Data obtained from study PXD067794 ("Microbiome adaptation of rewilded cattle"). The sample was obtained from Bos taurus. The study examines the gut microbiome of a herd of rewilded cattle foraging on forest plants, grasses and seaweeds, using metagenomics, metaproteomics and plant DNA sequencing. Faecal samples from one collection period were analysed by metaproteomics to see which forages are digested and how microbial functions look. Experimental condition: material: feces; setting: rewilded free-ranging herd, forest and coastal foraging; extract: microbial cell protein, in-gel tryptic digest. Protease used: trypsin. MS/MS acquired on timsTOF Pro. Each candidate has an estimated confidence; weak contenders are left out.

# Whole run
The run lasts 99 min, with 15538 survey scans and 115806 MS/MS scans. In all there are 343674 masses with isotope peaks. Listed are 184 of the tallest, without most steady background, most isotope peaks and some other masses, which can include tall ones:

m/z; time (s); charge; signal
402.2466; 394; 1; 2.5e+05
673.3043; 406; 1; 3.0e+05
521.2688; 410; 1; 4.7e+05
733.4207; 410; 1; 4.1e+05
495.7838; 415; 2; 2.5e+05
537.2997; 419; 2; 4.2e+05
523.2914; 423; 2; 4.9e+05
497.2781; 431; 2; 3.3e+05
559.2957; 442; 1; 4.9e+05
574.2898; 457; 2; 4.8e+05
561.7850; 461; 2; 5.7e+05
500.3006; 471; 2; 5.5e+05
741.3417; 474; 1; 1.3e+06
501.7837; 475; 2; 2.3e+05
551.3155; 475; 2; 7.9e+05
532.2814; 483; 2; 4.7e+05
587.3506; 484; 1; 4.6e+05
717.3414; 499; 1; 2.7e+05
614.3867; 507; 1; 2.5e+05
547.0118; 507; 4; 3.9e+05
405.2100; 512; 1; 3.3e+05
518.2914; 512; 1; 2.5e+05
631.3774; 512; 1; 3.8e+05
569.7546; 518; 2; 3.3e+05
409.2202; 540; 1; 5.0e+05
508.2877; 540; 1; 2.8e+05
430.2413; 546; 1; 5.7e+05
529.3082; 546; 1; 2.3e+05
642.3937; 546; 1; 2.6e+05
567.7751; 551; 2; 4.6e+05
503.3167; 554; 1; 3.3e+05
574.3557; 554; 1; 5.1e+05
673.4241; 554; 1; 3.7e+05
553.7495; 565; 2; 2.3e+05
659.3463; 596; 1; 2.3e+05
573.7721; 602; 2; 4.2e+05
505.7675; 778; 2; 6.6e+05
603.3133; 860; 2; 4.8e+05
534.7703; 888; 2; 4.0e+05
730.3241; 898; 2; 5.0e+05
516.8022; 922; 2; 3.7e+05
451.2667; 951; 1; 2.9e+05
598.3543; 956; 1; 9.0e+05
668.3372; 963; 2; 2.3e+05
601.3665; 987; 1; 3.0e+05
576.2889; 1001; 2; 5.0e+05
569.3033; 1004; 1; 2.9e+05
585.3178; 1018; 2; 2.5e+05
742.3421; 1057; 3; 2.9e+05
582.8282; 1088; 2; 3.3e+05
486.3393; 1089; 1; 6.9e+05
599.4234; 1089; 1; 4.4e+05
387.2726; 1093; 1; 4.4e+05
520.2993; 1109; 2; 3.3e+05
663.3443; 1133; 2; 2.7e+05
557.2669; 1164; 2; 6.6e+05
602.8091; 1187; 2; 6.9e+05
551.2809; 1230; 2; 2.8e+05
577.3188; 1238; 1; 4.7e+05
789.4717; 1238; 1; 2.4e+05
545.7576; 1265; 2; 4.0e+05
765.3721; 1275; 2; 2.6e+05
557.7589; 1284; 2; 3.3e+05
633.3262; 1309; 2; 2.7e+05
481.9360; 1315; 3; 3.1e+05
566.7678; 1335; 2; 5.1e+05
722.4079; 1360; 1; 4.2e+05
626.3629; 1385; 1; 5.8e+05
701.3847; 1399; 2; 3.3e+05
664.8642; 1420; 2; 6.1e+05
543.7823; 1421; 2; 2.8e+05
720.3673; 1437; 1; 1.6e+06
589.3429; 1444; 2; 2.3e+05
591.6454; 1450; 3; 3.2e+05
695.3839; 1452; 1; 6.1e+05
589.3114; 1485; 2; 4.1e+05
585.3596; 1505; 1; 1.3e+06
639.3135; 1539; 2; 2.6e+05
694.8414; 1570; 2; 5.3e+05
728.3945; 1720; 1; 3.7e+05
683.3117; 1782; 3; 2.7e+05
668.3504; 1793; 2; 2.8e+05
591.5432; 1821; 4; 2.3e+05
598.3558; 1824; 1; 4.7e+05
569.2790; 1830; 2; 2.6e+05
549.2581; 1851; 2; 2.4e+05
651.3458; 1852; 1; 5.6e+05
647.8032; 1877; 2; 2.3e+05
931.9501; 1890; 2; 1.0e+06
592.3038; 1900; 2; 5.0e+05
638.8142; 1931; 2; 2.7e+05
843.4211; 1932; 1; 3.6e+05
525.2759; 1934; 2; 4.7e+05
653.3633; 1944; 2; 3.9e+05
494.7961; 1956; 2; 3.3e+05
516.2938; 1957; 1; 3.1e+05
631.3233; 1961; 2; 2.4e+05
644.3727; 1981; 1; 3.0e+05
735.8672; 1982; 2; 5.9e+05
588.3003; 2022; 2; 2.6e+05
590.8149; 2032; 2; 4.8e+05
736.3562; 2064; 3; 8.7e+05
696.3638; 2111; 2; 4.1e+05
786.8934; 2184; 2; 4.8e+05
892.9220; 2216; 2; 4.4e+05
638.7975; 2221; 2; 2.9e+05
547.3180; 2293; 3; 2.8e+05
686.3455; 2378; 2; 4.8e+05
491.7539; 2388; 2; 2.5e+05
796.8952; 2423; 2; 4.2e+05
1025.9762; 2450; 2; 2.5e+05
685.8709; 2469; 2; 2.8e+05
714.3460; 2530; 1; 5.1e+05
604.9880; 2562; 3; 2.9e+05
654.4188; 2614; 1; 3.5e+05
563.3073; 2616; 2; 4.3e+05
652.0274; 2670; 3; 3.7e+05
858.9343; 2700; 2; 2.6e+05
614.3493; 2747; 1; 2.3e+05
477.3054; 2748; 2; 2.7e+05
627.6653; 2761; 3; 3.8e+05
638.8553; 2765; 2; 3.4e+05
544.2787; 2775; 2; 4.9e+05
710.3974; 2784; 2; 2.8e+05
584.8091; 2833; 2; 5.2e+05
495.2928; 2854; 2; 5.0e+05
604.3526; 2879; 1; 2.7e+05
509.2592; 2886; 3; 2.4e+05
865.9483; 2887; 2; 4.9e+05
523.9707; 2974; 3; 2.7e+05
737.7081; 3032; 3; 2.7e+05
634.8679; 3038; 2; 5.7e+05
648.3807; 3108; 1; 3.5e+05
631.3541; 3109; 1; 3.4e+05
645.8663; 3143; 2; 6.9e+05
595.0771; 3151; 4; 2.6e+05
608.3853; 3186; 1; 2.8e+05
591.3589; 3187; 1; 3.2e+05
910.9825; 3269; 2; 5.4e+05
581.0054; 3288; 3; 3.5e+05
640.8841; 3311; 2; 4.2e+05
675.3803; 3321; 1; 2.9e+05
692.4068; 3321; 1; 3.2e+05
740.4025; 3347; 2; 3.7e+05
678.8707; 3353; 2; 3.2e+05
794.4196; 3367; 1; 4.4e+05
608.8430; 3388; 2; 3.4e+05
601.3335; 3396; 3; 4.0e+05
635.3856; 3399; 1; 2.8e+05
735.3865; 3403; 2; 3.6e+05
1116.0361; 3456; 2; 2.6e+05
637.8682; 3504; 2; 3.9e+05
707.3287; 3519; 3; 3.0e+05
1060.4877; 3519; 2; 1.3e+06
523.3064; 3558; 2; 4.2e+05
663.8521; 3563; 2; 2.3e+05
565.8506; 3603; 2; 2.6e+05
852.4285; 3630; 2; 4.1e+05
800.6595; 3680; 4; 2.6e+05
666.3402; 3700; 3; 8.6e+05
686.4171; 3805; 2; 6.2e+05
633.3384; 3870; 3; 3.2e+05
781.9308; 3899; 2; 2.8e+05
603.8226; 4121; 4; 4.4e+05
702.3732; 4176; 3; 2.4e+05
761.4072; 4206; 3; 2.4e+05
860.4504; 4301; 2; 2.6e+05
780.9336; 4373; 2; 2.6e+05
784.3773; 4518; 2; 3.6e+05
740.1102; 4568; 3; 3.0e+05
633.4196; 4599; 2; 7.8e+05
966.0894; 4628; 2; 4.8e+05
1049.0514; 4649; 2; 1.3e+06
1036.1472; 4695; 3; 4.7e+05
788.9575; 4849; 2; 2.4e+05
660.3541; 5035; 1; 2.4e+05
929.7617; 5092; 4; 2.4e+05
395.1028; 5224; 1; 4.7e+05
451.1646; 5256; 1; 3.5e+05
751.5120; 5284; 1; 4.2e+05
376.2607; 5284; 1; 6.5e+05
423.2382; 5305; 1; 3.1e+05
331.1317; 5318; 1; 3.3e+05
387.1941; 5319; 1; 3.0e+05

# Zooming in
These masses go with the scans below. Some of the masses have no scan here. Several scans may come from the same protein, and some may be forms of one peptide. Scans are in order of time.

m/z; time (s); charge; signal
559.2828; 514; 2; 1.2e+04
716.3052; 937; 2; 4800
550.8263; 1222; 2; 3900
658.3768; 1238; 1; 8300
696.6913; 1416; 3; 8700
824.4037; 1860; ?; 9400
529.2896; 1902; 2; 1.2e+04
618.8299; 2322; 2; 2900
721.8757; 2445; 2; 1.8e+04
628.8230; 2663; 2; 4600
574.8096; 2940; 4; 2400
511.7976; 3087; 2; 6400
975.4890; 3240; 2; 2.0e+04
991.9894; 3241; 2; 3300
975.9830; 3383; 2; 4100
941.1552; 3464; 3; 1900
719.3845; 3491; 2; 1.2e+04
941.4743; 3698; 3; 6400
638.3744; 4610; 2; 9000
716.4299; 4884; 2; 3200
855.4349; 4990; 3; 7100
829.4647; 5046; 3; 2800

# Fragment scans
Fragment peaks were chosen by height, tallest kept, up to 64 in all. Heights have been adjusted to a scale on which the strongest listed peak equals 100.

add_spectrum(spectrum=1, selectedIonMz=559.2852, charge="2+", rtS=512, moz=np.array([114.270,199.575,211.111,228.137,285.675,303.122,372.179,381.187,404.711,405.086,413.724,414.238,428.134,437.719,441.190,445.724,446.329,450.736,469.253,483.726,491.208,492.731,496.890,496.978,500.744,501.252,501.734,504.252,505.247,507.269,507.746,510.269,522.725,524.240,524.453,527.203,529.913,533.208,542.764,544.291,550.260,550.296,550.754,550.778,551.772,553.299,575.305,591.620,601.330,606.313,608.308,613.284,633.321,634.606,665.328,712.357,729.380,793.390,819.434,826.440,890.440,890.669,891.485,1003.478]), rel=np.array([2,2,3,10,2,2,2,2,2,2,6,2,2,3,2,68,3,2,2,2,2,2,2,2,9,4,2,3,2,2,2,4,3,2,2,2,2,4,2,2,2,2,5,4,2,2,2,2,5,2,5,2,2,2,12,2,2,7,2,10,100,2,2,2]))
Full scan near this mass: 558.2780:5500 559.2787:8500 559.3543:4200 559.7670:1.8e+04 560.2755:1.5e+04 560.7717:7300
Assignment: VQPQGNIM(+15.99)SK
Confidence: probable, 90%
Source protein: Proton-dependent gastrointestinal peptide transporter (pepT1, Q2PQ55)
Explained peaks: 890.440: y8, 445.724: y8^2, 665.328: y6, 228.137: b2, 826.440: y8-64, 500.744: y9-18^2, 793.390: y7, 413.724: y8-64^2, 601.330: y6-64, 608.308: y5, 550.778: precursor-17^2, 510.269: b5, 211.111: b2-17, 381.187: y3

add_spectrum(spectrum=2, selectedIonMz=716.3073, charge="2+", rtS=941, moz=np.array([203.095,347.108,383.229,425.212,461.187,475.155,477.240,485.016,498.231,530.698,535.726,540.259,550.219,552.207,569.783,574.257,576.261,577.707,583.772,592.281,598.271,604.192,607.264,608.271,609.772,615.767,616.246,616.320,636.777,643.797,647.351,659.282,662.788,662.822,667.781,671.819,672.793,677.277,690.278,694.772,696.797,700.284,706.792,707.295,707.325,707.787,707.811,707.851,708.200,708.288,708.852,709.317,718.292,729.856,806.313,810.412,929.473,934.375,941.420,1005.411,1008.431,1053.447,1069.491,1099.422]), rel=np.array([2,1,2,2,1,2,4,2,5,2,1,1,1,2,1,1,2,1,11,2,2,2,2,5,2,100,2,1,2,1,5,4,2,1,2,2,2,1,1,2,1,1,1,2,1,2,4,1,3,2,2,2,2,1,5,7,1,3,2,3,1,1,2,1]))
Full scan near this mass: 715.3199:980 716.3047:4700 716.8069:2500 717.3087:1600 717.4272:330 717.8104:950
Assignment: SNPQAQM(+15.99)M(+31.99)WYK
Confidence: uncertain, 50%
Lower-ranked matches: SNPQAQM(+15.99)MW(+31.99)YK - outside chance, 30%
The fragments leave the site open.
Source protein: Transmembrane and immunoglobulin domain-containing protein 1 (TMIGD1, Q3T113)
Explained peaks for the first candidate: 615.767: y9^2, 806.313: y5, 498.231: b5, 608.271: b6-18, 659.282: y4, 1005.411: y7, 934.375: y6, 707.295: precursor-18^2, 707.787: precursor-17^2, 672.793: y10^2, 425.212: int(PQAQ), 607.264: y9-17^2, 941.420: y7-64

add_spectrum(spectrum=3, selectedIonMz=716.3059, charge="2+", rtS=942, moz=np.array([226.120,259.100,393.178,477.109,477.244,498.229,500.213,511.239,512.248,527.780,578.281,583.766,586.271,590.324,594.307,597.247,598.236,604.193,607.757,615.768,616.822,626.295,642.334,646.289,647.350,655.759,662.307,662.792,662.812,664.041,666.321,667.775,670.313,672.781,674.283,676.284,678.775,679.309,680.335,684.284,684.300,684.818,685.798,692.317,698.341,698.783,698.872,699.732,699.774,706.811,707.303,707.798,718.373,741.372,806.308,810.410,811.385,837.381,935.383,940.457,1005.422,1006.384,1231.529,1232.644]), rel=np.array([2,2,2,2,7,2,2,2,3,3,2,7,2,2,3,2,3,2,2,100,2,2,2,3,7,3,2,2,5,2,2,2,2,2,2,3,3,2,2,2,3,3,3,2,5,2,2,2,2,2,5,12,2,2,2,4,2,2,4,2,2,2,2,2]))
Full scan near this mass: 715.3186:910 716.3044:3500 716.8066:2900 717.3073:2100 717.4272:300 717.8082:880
Assignment: SNPQAQMM(+31.99)W(+15.99)YK
Confidence: favoured, 70%
Lower-ranked matches: SNPQAQM(+15.99)M(+31.99)WYK - outside chance, 10%
The fragments leave the site open.
Source protein: Transmembrane and immunoglobulin domain-containing protein 1 (TMIGD1, Q3T113), if the peptide is right
Explained peaks for the first candidate: 615.768: y9^2, 707.798: precursor-17^2, 707.303: precursor-18^2, 512.248: y3, 672.781: y10^2, 498.229: b5, 226.120: int(PQ), 806.308: y5, 626.295: b6, 1005.422: y7

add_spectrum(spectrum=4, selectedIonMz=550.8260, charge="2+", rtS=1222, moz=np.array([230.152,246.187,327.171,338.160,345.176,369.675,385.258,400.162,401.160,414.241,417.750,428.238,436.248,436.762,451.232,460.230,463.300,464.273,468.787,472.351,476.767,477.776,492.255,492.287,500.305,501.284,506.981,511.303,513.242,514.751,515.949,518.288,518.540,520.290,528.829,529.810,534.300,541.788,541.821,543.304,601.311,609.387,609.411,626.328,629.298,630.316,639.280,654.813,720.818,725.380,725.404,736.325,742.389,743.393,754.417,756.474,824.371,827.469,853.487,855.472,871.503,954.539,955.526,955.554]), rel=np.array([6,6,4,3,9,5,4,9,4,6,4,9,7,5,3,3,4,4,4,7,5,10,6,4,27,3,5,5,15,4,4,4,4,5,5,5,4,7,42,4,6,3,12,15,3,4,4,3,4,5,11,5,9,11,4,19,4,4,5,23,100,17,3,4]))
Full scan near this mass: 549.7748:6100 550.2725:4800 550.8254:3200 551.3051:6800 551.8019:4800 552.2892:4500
Assignment: TKDFHLIVK
Confidence: secure, 99%
Source protein: Transmembrane and immunoglobulin domain-containing protein 1 (TMIGD1, Q3T113)
Explained peaks: 871.503: y7, 541.821: precursor-18^2, 500.305: y8^2, 855.472: b7, 756.474: y6, 954.539: b8, 513.242: int(DFHL), 609.411: y5, 477.776: b8^2, 400.162: int(DFH), 345.176: b3, 742.389: b6, 428.238: b7^2, 472.351: y4, 436.248: y7^2, 601.311: a5, 230.152: b2, 511.303: int(FHLI), 853.487: y7-18, 463.300: int(HLIV), 327.171: b3-18, 629.298: b5

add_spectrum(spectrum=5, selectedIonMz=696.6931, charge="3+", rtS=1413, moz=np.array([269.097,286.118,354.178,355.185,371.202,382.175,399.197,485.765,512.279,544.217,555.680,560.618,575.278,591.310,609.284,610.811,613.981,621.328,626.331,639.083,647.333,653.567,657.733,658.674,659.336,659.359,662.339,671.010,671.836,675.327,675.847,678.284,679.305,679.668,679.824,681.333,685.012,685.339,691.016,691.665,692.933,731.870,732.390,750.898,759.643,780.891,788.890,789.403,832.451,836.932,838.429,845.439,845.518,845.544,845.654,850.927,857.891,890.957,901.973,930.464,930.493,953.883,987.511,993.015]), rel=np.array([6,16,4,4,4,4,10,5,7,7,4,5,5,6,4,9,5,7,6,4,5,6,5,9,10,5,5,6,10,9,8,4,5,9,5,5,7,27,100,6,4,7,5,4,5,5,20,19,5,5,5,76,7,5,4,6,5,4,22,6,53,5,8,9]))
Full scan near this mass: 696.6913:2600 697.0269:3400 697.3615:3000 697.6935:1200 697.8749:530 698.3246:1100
Assignment: NNGILNLENHHQIQQTSK
Confidence: secure, 99%
Source protein: a variant or close relative of Transmembrane and immunoglobulin domain-containing protein 1 (TMIGD1, Q3T113)
Explained peaks: 691.016: precursor-17^3, 845.439: y14^2, 930.493: y16^2, 901.973: y15^2, 788.890: y13^2, 286.118: b3, 399.197: b4, 610.811: y10^2, 675.327: y11^2, 658.674: y17^3, 987.511: y17^2, 512.279: b5, 731.870: y12^2, 626.331: b6, 591.310: y5, 832.451: y7, 836.932: y14-17^2, 382.175: b4-17, 371.202: a4

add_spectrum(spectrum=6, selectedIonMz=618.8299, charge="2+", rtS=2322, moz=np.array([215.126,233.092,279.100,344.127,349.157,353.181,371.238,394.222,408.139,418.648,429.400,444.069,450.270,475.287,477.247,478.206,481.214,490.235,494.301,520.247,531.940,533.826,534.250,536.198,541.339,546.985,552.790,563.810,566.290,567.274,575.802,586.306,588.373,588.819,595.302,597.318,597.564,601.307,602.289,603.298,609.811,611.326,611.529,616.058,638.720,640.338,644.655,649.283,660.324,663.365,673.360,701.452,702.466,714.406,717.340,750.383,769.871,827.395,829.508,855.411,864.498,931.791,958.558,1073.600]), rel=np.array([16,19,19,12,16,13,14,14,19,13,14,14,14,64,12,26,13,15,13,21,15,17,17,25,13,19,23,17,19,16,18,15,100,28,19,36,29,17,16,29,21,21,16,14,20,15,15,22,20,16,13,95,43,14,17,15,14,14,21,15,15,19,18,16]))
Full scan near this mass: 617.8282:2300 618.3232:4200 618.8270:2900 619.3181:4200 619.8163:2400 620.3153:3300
Assignment: YDEQLISQIK
Confidence: secure, 99%
Source protein: Proton-dependent gastrointestinal peptide transporter (pepT1, Q2PQ55)
Explained peaks: 588.373: y5, 701.452: y6, 475.287: y4, 536.198: b4, 649.283: b5, 829.508: y7, 279.100: b2, 408.139: b3, 958.558: y8

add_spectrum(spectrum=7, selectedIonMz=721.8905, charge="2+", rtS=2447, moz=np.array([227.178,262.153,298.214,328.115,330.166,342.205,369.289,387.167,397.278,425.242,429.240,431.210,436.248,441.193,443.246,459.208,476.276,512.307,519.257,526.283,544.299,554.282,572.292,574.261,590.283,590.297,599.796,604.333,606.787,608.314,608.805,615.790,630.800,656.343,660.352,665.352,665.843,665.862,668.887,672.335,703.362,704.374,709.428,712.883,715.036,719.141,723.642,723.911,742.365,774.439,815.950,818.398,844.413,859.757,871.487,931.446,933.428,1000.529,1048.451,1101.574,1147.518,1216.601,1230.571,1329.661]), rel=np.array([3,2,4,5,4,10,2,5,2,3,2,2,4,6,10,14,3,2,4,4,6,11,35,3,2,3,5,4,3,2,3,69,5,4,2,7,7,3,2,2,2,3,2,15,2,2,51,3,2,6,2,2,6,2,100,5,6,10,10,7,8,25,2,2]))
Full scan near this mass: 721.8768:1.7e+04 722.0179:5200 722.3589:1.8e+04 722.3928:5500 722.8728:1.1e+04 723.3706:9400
Assignment: ILDTEPGLQESLK
Confidence: secure, 99%
Source protein: Transmembrane and immunoglobulin domain-containing protein 1 (TMIGD1, Q3T113)
Explained peaks: 871.487: y8, 572.292: b5, 1216.601: y11, 712.883: precursor-18^2, 459.208: int(LDTE), 554.282: b5-18, 443.246: b4, 1000.529: y9, 342.205: b3, 665.352: y12^2, 1101.574: y10, 544.299: a5, 774.439: y7, 599.796: y11-18^2, 330.166: int(LDT), 656.343: y12-18^2, 604.333: y5, 436.248: y8^2, 425.242: b4-18, 476.276: y4, 608.805: y11^2, 227.178: b2

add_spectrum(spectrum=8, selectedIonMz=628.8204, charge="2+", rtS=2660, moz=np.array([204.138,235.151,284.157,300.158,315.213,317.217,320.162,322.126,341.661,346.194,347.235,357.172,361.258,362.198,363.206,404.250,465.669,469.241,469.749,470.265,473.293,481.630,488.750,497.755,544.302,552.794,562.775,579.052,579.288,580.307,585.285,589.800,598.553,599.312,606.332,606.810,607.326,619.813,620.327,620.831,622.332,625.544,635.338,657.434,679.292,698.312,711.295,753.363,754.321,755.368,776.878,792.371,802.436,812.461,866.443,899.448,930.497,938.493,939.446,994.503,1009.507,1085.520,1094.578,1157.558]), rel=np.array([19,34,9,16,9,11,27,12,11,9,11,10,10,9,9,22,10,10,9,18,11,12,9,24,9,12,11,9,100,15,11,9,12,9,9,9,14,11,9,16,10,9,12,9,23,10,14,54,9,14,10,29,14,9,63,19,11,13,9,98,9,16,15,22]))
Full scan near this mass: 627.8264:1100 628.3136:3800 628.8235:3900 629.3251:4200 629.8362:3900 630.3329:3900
Assignment: VYGALM(+15.99)W(+15.99)SLGK
Confidence: probable, 90%
Source protein: EH domain-containing protein 1 (EHD1, Q5E9R3)
Explained peaks: 579.288: y10^2, 994.503: y9, 866.443: y7, 753.363: y6, 320.162: b3, 497.755: y9^2, 1157.558: y10, 404.250: y4, 204.138: y2, 619.813: precursor-18^2, 317.217: y3, 469.241: y8^2, 606.332: y5, 488.750: y9-18^2

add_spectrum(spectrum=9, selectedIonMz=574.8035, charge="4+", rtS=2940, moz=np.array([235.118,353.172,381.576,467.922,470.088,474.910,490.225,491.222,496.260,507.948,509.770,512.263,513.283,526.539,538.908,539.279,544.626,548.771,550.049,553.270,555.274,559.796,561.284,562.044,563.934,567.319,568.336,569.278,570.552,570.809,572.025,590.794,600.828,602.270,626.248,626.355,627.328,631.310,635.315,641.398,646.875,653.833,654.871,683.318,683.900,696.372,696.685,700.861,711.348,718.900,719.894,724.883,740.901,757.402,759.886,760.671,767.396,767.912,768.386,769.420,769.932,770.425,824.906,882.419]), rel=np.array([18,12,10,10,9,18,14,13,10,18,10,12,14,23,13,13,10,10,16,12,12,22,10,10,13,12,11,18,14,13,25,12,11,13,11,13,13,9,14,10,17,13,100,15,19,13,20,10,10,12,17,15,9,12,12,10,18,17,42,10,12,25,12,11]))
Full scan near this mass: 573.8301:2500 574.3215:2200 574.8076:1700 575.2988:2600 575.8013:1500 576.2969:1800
Assignment: M(+15.99)QELLQTQDFSKFQALKPK
Confidence: uncertain, 60%
Source protein: EH domain-containing protein 1 (EHD1, Q5E9R3), if the peptide is right
Explained peaks: 654.871: y11^2, 513.283: y13^3, 570.552: precursor-17^4, 718.900: y12^2, 769.420: y13^2, 631.310: b5

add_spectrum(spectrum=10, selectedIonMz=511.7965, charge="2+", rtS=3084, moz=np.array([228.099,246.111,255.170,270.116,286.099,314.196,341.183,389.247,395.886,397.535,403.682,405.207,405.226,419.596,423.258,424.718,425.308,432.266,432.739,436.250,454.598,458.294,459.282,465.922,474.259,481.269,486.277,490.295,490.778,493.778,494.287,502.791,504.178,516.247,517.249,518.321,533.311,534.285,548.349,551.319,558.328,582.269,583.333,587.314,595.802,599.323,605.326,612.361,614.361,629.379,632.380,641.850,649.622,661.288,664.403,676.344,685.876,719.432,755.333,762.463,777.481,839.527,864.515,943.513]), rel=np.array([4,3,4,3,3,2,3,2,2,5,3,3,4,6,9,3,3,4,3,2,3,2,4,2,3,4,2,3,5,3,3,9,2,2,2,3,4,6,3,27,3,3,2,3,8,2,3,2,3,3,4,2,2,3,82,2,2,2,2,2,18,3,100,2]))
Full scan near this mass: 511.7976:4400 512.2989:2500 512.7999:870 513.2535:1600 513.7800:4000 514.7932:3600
Assignment: SASILQYLK
Confidence: secure, 99%
Source protein: Coagulation factor IX (F9, P00741)
Explained peaks: 864.515: y7, 664.403: y5, 551.319: y4, 777.481: y6, 423.258: y3, 502.791: precursor-18^2, 534.285: y4-17, 459.282: y8-18^2, 228.099: b3-18, 533.311: y4-18, 341.183: b4-18, 246.111: b3, 389.247: y6^2

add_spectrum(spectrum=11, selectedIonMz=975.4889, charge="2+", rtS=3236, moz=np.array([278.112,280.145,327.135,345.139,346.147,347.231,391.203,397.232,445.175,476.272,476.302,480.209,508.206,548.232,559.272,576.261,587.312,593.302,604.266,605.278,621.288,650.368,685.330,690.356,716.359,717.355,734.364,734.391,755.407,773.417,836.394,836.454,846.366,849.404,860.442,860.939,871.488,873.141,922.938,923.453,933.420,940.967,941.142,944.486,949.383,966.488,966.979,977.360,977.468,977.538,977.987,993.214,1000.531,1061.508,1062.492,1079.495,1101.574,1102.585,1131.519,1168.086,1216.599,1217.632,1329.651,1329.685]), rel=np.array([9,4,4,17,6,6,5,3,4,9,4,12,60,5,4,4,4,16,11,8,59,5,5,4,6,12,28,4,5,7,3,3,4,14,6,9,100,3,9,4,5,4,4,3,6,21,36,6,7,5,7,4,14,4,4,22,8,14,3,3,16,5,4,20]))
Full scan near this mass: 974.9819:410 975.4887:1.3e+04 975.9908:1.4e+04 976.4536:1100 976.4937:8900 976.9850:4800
Relative to scan 7, the neutral mass is about 507.20 Da heavier. Recurring here: scan 7's y4, y8, y9, y10 and y11. Shifted by that mass: that scan's b2 to 734.364 (b6 here), b3 to 849.404 (b7 here), b5 to 1079.495 (b9 here).
Assignment: TENYILDTEPGLQESLK
Confidence: secure, 99%
Source protein: Transmembrane and immunoglobulin domain-containing protein 1 (TMIGD1, Q3T113)
Explained peaks: 871.488: y8, 508.206: b4, 621.288: b5, 966.979: precursor-17^2, 734.364: b6, 1079.495: b9, 966.488: precursor-18^2, 1329.685: y12, 345.139: b3, 1216.599: y11, 849.404: b7, 1000.531: y9, 717.355: b6-17, 480.209: a4, 604.266: b5-17, 278.112: int(NY), 860.939: y15^2 13C, 476.272: y4, 1101.574: y10, 860.442: y15^2, 716.359: b6-18, 347.231: y3, 933.420: b8-17, 587.312: y5-17, 327.135: b3-18

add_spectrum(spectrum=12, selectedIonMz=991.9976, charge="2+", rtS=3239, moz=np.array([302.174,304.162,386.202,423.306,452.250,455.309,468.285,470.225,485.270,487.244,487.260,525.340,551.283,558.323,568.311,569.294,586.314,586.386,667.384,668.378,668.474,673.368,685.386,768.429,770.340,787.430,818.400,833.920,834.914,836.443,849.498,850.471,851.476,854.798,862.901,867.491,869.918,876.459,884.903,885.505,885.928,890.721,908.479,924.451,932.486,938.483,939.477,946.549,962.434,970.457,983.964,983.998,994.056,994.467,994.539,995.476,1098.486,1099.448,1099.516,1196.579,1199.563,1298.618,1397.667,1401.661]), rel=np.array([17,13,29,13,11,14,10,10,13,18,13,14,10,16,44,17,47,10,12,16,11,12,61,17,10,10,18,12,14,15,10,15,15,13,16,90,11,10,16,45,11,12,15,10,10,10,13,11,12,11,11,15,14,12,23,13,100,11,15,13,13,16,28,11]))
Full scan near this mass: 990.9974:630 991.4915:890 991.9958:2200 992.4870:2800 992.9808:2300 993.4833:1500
Assignment: TVTNAVVTVPAYFNDSQ(+0.98)R
Confidence: uncertain, 50%
Lower-ranked matches: TVTNAVVTVPAYFN(+0.98)DSQR - outside chance, 25%
The fragments leave the site open.
Source protein: Heat shock cognate 71 kDa protein (HSPA8, P19120), if the peptide is right
Explained peaks for the first candidate: 1098.486: y9, 867.491: b9-18, 685.386: b7, 586.314: b6, 885.505: b9, 568.311: b6-18, 386.202: int(VTNA), 1397.667: y12, 487.244: b5, 768.429: b8-18, 302.174: b3, 569.294: b6-17, 558.323: a6, 1298.618: y11, 304.162: y2, 667.384: b7-18, 470.225: b5-17

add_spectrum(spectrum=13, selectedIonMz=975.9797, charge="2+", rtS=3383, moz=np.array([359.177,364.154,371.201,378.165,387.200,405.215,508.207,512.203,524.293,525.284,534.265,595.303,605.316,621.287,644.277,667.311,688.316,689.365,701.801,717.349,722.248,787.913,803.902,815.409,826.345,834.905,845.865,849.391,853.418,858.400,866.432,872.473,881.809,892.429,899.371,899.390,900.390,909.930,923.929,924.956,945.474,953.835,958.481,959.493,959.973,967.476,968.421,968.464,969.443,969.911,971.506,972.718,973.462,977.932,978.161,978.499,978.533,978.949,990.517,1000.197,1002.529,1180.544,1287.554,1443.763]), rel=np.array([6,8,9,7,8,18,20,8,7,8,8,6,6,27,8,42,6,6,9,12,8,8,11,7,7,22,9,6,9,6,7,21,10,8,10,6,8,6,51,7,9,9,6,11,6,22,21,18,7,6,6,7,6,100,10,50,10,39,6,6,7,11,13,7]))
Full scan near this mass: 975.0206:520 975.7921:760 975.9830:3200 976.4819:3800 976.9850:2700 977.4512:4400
Assignment: none found

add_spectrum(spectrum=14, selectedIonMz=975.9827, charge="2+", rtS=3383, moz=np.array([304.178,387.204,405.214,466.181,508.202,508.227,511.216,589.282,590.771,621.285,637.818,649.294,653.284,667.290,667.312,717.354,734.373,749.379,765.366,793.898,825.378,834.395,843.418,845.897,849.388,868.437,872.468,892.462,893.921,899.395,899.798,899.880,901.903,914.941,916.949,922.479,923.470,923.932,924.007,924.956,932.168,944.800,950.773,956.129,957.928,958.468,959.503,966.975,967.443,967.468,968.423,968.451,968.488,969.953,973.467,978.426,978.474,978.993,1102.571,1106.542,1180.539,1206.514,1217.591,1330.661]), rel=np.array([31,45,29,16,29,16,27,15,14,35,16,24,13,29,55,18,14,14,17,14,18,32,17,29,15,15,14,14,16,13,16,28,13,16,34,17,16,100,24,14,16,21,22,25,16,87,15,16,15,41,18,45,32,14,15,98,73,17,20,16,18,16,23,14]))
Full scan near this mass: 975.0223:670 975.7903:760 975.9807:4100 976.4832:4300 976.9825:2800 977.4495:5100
Assignment: no peptide assigned

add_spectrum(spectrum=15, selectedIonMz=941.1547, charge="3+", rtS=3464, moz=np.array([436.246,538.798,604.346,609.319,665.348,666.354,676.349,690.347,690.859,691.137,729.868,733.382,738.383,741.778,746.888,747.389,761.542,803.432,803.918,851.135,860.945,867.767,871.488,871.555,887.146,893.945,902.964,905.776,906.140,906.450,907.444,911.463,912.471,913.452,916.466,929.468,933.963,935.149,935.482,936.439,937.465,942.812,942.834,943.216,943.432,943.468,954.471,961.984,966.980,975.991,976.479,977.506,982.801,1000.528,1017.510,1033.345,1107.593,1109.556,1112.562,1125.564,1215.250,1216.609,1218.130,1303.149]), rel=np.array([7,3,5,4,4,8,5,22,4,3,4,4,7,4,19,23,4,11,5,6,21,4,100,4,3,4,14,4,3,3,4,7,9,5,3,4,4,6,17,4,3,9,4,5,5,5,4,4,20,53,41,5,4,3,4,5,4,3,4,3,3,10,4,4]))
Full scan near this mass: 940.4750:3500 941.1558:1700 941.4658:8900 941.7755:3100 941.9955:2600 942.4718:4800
Against scan 11, the neutral mass is about 871.48 Da heavier. Recurring here: scan 11's y8 and y9. Shifted by that mass: scan 11's b3 to 1216.609 (b12 here).
Assignment: SSVLSVNGKTENYILDTEPGLQESLK
Confidence: probable, 90%
Source protein: Transmembrane and immunoglobulin domain-containing protein 1 (TMIGD1, Q3T113)
Explained peaks: 871.488: y8, 975.991: b18^2, 747.389: b14^2 13C, 690.347: b13^2, 860.945: b16^2, 966.980: b18-18^2, 746.888: b14^2, 935.482: precursor-17^3, 902.964: b17-17^2, 803.432: b15^2, 1216.609: b12, 436.246: y8^2, 738.383: b14-17^2, 911.463: b17^2, 935.149: precursor-18^3, 1218.130: y22^2, 665.348: y12^2, 916.466: y16-17^2, 1000.528: y9, 1109.556: b21^2

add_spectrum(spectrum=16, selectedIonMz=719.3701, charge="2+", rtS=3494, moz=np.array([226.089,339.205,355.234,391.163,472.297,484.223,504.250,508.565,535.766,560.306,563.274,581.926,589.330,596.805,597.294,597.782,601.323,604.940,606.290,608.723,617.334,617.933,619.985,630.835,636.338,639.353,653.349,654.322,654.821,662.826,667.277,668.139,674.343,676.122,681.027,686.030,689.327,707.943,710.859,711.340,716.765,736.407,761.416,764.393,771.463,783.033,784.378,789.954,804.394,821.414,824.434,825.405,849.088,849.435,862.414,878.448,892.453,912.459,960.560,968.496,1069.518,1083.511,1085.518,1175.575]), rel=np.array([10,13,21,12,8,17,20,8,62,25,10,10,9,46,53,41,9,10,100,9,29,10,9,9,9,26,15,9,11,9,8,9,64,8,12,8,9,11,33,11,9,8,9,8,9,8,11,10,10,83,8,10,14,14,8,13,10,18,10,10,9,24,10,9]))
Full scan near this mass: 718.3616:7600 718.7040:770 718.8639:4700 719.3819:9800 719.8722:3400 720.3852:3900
Assignment: LLQDFFNGKELN
Confidence: secure, 99%
Source protein: Heat shock cognate 71 kDa protein (HSPA8, P19120) (or a close relative)
Explained peaks: 606.290: y10^2, 821.414: y7, 674.343: y6, 597.294: y10-18^2, 596.805: b10^2, 597.782: y10-17^2, 710.859: precursor-17^2, 617.334: b5, 560.306: y5, 1083.511: y9, 355.234: b3, 504.250: int(LQDF), 653.349: b11^2, 878.448: b7, 391.163: int(QDF), 654.821: y11-17^2 13C, 968.496: y8, 804.394: y7-17, 662.826: y11^2, 1175.575: b10-17, 654.322: y11-17^2, 736.407: a6, 764.393: b6

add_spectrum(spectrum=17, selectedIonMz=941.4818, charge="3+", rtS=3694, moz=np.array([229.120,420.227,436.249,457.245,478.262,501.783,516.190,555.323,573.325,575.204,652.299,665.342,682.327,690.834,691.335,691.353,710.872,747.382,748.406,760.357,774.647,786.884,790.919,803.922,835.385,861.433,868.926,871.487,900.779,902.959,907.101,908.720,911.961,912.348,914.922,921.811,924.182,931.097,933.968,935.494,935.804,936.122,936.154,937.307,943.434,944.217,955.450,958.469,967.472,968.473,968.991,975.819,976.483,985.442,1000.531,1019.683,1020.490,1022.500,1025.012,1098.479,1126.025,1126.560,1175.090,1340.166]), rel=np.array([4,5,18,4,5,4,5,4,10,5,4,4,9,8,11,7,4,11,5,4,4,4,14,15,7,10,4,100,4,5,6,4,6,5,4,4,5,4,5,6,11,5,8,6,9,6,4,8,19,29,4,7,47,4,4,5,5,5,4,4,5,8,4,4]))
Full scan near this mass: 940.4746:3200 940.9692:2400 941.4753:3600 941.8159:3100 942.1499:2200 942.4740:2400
Compared with scan 15, this peptide measures about 0.98 Da heavier. Shared peaks include that scan's y8, y8^2, y9 and y12^2. Moved by the same mass, divided by the ion's charge: that scan's b13^2 to 690.834, b14^2 to 747.382, b15^2 to 803.922, b16^2 to 861.433, b17^2 to 911.961.
Assignment: SSVLSVN(+0.98)GKTENYILDTEPGLQESLK
Confidence: favoured, 65%
Lower-ranked matches: SSVLSVNGKTEN(+0.98)YILDTEPGLQESLK - outside chance, 15%
The fragments leave the site open.
Source protein: Transmembrane and immunoglobulin domain-containing protein 1 (TMIGD1, Q3T113), if the peptide is right
Explained peaks for the first candidate: 871.487: y8, 976.483: b18^2, 967.472: b18-18^2, 436.249: y8^2, 803.922: b15^2, 747.382: b14^2, 691.335: b13^2 13C, 935.804: precursor-17^3, 861.433: b16^2, 573.325: b6, 682.327: b13-17^2, 690.834: b13^2, 911.961: b17^2, 935.494: precursor-18^3, 902.959: b17-18^2, 1000.531: y9, 665.342: y12^2, 229.120: int(LD), 555.323: b6-18, 1175.090: y21^2, 1025.012: b19^2

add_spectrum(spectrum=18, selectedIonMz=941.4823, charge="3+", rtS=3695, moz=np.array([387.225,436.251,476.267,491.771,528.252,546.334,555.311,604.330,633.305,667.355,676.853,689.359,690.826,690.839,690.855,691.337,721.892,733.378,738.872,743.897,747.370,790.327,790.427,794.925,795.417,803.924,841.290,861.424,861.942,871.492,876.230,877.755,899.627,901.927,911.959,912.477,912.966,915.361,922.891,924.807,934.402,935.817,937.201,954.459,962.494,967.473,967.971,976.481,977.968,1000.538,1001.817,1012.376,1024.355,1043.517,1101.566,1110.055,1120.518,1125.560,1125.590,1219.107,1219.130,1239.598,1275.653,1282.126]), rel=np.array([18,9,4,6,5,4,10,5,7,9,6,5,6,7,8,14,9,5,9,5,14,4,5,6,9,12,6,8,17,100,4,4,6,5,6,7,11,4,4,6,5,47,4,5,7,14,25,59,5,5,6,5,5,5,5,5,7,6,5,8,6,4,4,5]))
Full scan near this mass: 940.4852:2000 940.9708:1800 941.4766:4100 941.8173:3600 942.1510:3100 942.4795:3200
Relative to scan 15, the neutral mass is about 0.98 Da heavier. Shared peaks include that scan's y8, y8^2 and y9. Moved by the same mass, divided by the ion's charge: scan 15's b13^2 to 690.839, b14^2 to 747.370, b15^2 to 803.924, b16^2 to 861.424, b17^2 to 911.959.
Assignment: SSVLSVN(+0.98)GKTENYILDTEPGLQESLK
Confidence: favoured, 65%
Lower-ranked matches: SSVLSVNGKTEN(+0.98)YILDTEPGLQESLK - outside chance, 20%
The fragments leave the site open.
Source protein: Transmembrane and immunoglobulin domain-containing protein 1 (TMIGD1, Q3T113)
Explained peaks for the first candidate: 871.492: y8, 976.481: b18^2, 935.817: precursor-17^3, 967.971: b18-17^2, 387.225: b4, 747.370: b14^2, 967.473: b18-18^2, 803.924: b15^2, 555.311: b6-18, 436.251: y8^2, 721.892: y13^2, 795.417: b15-17^2, 738.872: b14-17^2, 861.424: b16^2, 912.477: y25^3, 690.839: b13^2, 911.959: b17^2, 491.771: y9-18^2, 1125.560: y20^2, 794.925: b15-18^2, 604.330: y5, 1110.055: b21^2, 1282.126: b24^2, 1101.566: y10, 1000.538: y9, 476.267: y4

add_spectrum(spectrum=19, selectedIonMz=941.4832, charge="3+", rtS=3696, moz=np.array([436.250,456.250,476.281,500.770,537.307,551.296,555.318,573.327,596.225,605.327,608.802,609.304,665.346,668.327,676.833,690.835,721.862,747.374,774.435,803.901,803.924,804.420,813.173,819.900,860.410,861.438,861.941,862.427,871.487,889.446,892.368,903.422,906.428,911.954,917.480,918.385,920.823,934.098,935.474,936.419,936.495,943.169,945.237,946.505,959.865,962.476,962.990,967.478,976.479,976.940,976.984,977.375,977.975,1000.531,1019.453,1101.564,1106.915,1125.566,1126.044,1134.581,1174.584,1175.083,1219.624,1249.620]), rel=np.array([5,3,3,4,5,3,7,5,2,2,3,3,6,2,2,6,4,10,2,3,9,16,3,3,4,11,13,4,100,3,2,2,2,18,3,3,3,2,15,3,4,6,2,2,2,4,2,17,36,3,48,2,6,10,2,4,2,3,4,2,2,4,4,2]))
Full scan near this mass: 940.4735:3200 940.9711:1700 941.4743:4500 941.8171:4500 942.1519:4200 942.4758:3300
Relative to scan 15, the neutral mass is about 0.99 Da heavier. The peaks in common include that scan's y8, y8^2, y9 and y12^2. Moved by the same mass, divided by the ion's charge: that scan's b13^2 to 690.835, b14^2 to 747.374, b15^2 to 803.924, b16^2 to 861.438, b17^2 to 911.954.
Assignment: SSVLSVN(+0.98)GKTENYILDTEPGLQESLK
Confidence: favoured, 75%
Lower-ranked matches: SSVLSVNGKTEN(+0.98)YILDTEPGLQESLK - outside chance, 15%
The fragments leave the site open.
Source protein: Transmembrane and immunoglobulin domain-containing protein 1 (TMIGD1, Q3T113)
Explained peaks for the first candidate: 871.487: y8, 976.984: b18^2 13C, 976.479: b18^2, 911.954: b17^2, 967.478: b18-18^2, 804.420: b15^2 13C, 935.474: precursor-18^3, 861.941: b16^2 13C, 861.438: b16^2, 1000.531: y9, 747.374: b14^2, 803.924: b15^2, 555.318: b6-18, 665.346: y12^2, 690.835: b13^2, 436.250: y8^2, 573.327: b6, 1175.083: y21^2, 500.770: y9^2, 1101.564: y10, 609.304: b12^2, 608.802: y11^2, 1125.566: y20^2, 476.281: y4, 456.250: b5-18, 551.296: y10^2, 774.435: y7

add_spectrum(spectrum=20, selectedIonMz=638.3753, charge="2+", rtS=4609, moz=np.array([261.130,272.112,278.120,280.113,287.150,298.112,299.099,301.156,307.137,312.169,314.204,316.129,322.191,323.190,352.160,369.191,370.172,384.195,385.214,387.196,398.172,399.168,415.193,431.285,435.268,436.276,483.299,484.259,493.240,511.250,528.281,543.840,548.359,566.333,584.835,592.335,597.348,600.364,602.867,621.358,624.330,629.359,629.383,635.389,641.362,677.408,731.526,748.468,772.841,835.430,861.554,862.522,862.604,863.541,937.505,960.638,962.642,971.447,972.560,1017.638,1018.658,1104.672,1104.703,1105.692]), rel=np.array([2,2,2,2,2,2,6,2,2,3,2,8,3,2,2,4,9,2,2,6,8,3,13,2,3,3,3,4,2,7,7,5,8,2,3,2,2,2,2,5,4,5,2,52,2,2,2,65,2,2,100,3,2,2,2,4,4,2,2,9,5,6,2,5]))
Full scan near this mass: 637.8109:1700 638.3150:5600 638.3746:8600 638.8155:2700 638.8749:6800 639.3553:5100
Assignment: RLEELITVFR
Confidence: favoured, 75%
Source protein: Mitochondrial tRNA methylthiotransferase CDK5RAP1 (CDK5RAP1, Q08DN3), if the peptide is right
Explained peaks: 748.468: y6, 635.389: y5, 528.281: b4, 511.250: b4-17, 629.359: precursor-18^2, 624.330: b5-17, 322.191: y2, 641.362: b5

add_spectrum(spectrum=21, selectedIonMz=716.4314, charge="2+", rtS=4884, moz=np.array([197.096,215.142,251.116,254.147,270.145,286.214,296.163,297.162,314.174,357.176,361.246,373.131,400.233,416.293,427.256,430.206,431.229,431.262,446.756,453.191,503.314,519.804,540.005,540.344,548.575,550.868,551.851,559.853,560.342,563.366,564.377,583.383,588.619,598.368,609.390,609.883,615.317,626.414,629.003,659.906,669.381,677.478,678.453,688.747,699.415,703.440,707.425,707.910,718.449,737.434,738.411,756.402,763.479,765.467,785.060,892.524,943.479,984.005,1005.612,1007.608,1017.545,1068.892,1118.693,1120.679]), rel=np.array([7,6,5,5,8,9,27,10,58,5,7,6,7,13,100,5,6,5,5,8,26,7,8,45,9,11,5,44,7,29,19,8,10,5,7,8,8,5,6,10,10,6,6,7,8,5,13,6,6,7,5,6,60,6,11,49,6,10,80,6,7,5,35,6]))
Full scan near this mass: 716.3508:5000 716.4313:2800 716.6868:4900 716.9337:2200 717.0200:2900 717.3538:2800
Assignment: (+42.01)-ATVILESIFLKR
Confidence: secure, 99%
Source protein: Tyrosine-protein kinase (BTK, Q3ZC95)
Explained peaks: 427.256: b4, 1005.612: y8, 763.479: y6, 314.174: b3, 892.524: y7, 540.344: b5, 559.853: y9^2, 1118.693: y9, 563.366: y4, 296.163: b3-18, 503.314: y8^2, 707.425: precursor-18^2, 416.293: y3, 659.906: y11^2, 669.381: b6, 609.390: y10^2, 707.910: precursor-17^2, 756.402: b7, 738.411: b7-18

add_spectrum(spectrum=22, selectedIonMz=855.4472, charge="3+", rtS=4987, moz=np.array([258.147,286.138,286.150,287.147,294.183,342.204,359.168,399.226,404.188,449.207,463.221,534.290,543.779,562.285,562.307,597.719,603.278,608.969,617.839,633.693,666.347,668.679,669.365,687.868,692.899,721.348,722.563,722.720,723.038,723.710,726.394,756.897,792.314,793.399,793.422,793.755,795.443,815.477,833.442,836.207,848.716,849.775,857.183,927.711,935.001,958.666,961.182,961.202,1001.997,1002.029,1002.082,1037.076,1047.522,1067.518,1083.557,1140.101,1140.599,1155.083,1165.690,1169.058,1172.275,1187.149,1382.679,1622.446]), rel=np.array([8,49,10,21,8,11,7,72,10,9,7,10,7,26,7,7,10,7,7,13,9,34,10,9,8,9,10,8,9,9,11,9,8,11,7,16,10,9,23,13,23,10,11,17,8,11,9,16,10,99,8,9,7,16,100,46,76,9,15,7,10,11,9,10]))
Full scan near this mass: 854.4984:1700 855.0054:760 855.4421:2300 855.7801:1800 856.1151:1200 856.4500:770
Assignment: DAVIYPILVEFTREVEEETGVR
Confidence: uncertain, 60%
Source protein: Hypoxia up-regulated protein 1 (HYOU1, A0A3Q1MJM1), if the peptide is right
Explained peaks: 1083.557: y18^2, 1002.029: y17^2, 1140.599: y19^2 13C, 399.226: b4, 286.138: b3, 1140.101: y19^2, 562.285: b5, 793.755: y20^3 13C, 342.204: int(LVE), 534.290: a5, 849.775: precursor-17^3, 258.147: a3, 793.422: y20^3

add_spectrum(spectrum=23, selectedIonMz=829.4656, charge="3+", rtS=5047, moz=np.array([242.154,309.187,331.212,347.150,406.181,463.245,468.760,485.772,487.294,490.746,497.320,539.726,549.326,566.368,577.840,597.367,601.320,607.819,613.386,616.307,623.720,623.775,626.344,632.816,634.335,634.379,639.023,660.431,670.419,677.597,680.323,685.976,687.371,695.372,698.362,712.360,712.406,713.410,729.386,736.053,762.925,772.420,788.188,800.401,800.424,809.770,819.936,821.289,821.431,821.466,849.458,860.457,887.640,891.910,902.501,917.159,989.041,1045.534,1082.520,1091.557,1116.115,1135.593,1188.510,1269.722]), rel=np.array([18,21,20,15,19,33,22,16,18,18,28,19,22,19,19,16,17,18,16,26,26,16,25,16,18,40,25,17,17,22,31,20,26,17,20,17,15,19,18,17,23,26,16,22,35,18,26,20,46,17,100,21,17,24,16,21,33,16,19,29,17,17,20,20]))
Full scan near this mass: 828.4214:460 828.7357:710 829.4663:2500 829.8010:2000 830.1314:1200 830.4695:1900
Assignment: SGLPNFLAVALALQELGYQAVGVR
Confidence: uncertain, 60%
Source protein: Nicotinate phosphoribosyltransferase (NAPRT, A5PK51), if the peptide is right
Explained peaks: 849.458: y8, 800.424: b8, 616.307: b6, 331.212: y3, 729.386: b7, 712.360: b7-17, 601.320: y11-18^2

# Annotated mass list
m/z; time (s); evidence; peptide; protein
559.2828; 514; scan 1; VQPQGNIM(+15.99)SK; pepT1
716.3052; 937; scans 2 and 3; SNPQAQMM(+31.99)W(+15.99)YK (uncertain); TMIGD1, if the peptide is right
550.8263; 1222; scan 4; TKDFHLIVK; TMIGD1
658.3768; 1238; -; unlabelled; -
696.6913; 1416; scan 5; NNGILNLENHHQIQQTSK; a variant or close relative of TMIGD1
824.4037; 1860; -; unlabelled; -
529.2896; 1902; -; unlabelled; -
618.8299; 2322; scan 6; YDEQLISQIK; pepT1
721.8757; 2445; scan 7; ILDTEPGLQESLK; TMIGD1
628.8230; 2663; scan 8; VYGALM(+15.99)W(+15.99)SLGK; EHD1
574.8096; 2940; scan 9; M(+15.99)QELLQTQDFSKFQALKPK (uncertain); EHD1, if the peptide is right
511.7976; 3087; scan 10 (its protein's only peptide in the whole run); SASILQYLK; F9 (rests on one peptide)
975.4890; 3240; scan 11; TENYILDTEPGLQESLK; TMIGD1
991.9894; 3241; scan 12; TVTNAVVTVPAYFNDSQ(+0.98)R (only a guess); HSPA8, if the peptide is right
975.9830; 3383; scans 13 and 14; unlabelled; -
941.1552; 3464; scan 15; SSVLSVNGKTENYILDTEPGLQESLK; TMIGD1
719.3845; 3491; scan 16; LLQDFFNGKELN; HSPA8 (or a close relative)
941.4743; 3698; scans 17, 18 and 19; SSVLSVN(+0.98)GKTENYILDTEPGLQESLK (site uncertain); TMIGD1
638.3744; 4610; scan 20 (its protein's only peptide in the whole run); RLEELITVFR (uncertain); CDK5RAP1, if the peptide is right (rests on one peptide)
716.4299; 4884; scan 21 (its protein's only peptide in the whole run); (+42.01)-ATVILESIFLKR; BTK (rests on one peptide)
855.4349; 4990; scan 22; DAVIYPILVEFTREVEEETGVR (uncertain); HYOU1, if the peptide is right
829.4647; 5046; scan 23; SGLPNFLAVALALQELGYQAVGVR (uncertain); NAPRT, if the peptide is right

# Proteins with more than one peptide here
- Scans 1 and 6: 2 peptides of Proton-dependent gastrointestinal peptide transporter (pepT1, Q2PQ55). These scans cover residues 150-159 and 193-202 of its 522 residues.
- Scans 2, 4, 5, 7, 11, 15, 18 and 19: 6 peptides of Transmembrane and immunoglobulin domain-containing protein 1 (TMIGD1, Q3T113) or of its close relatives. Scans 3 and 17 may belong here too.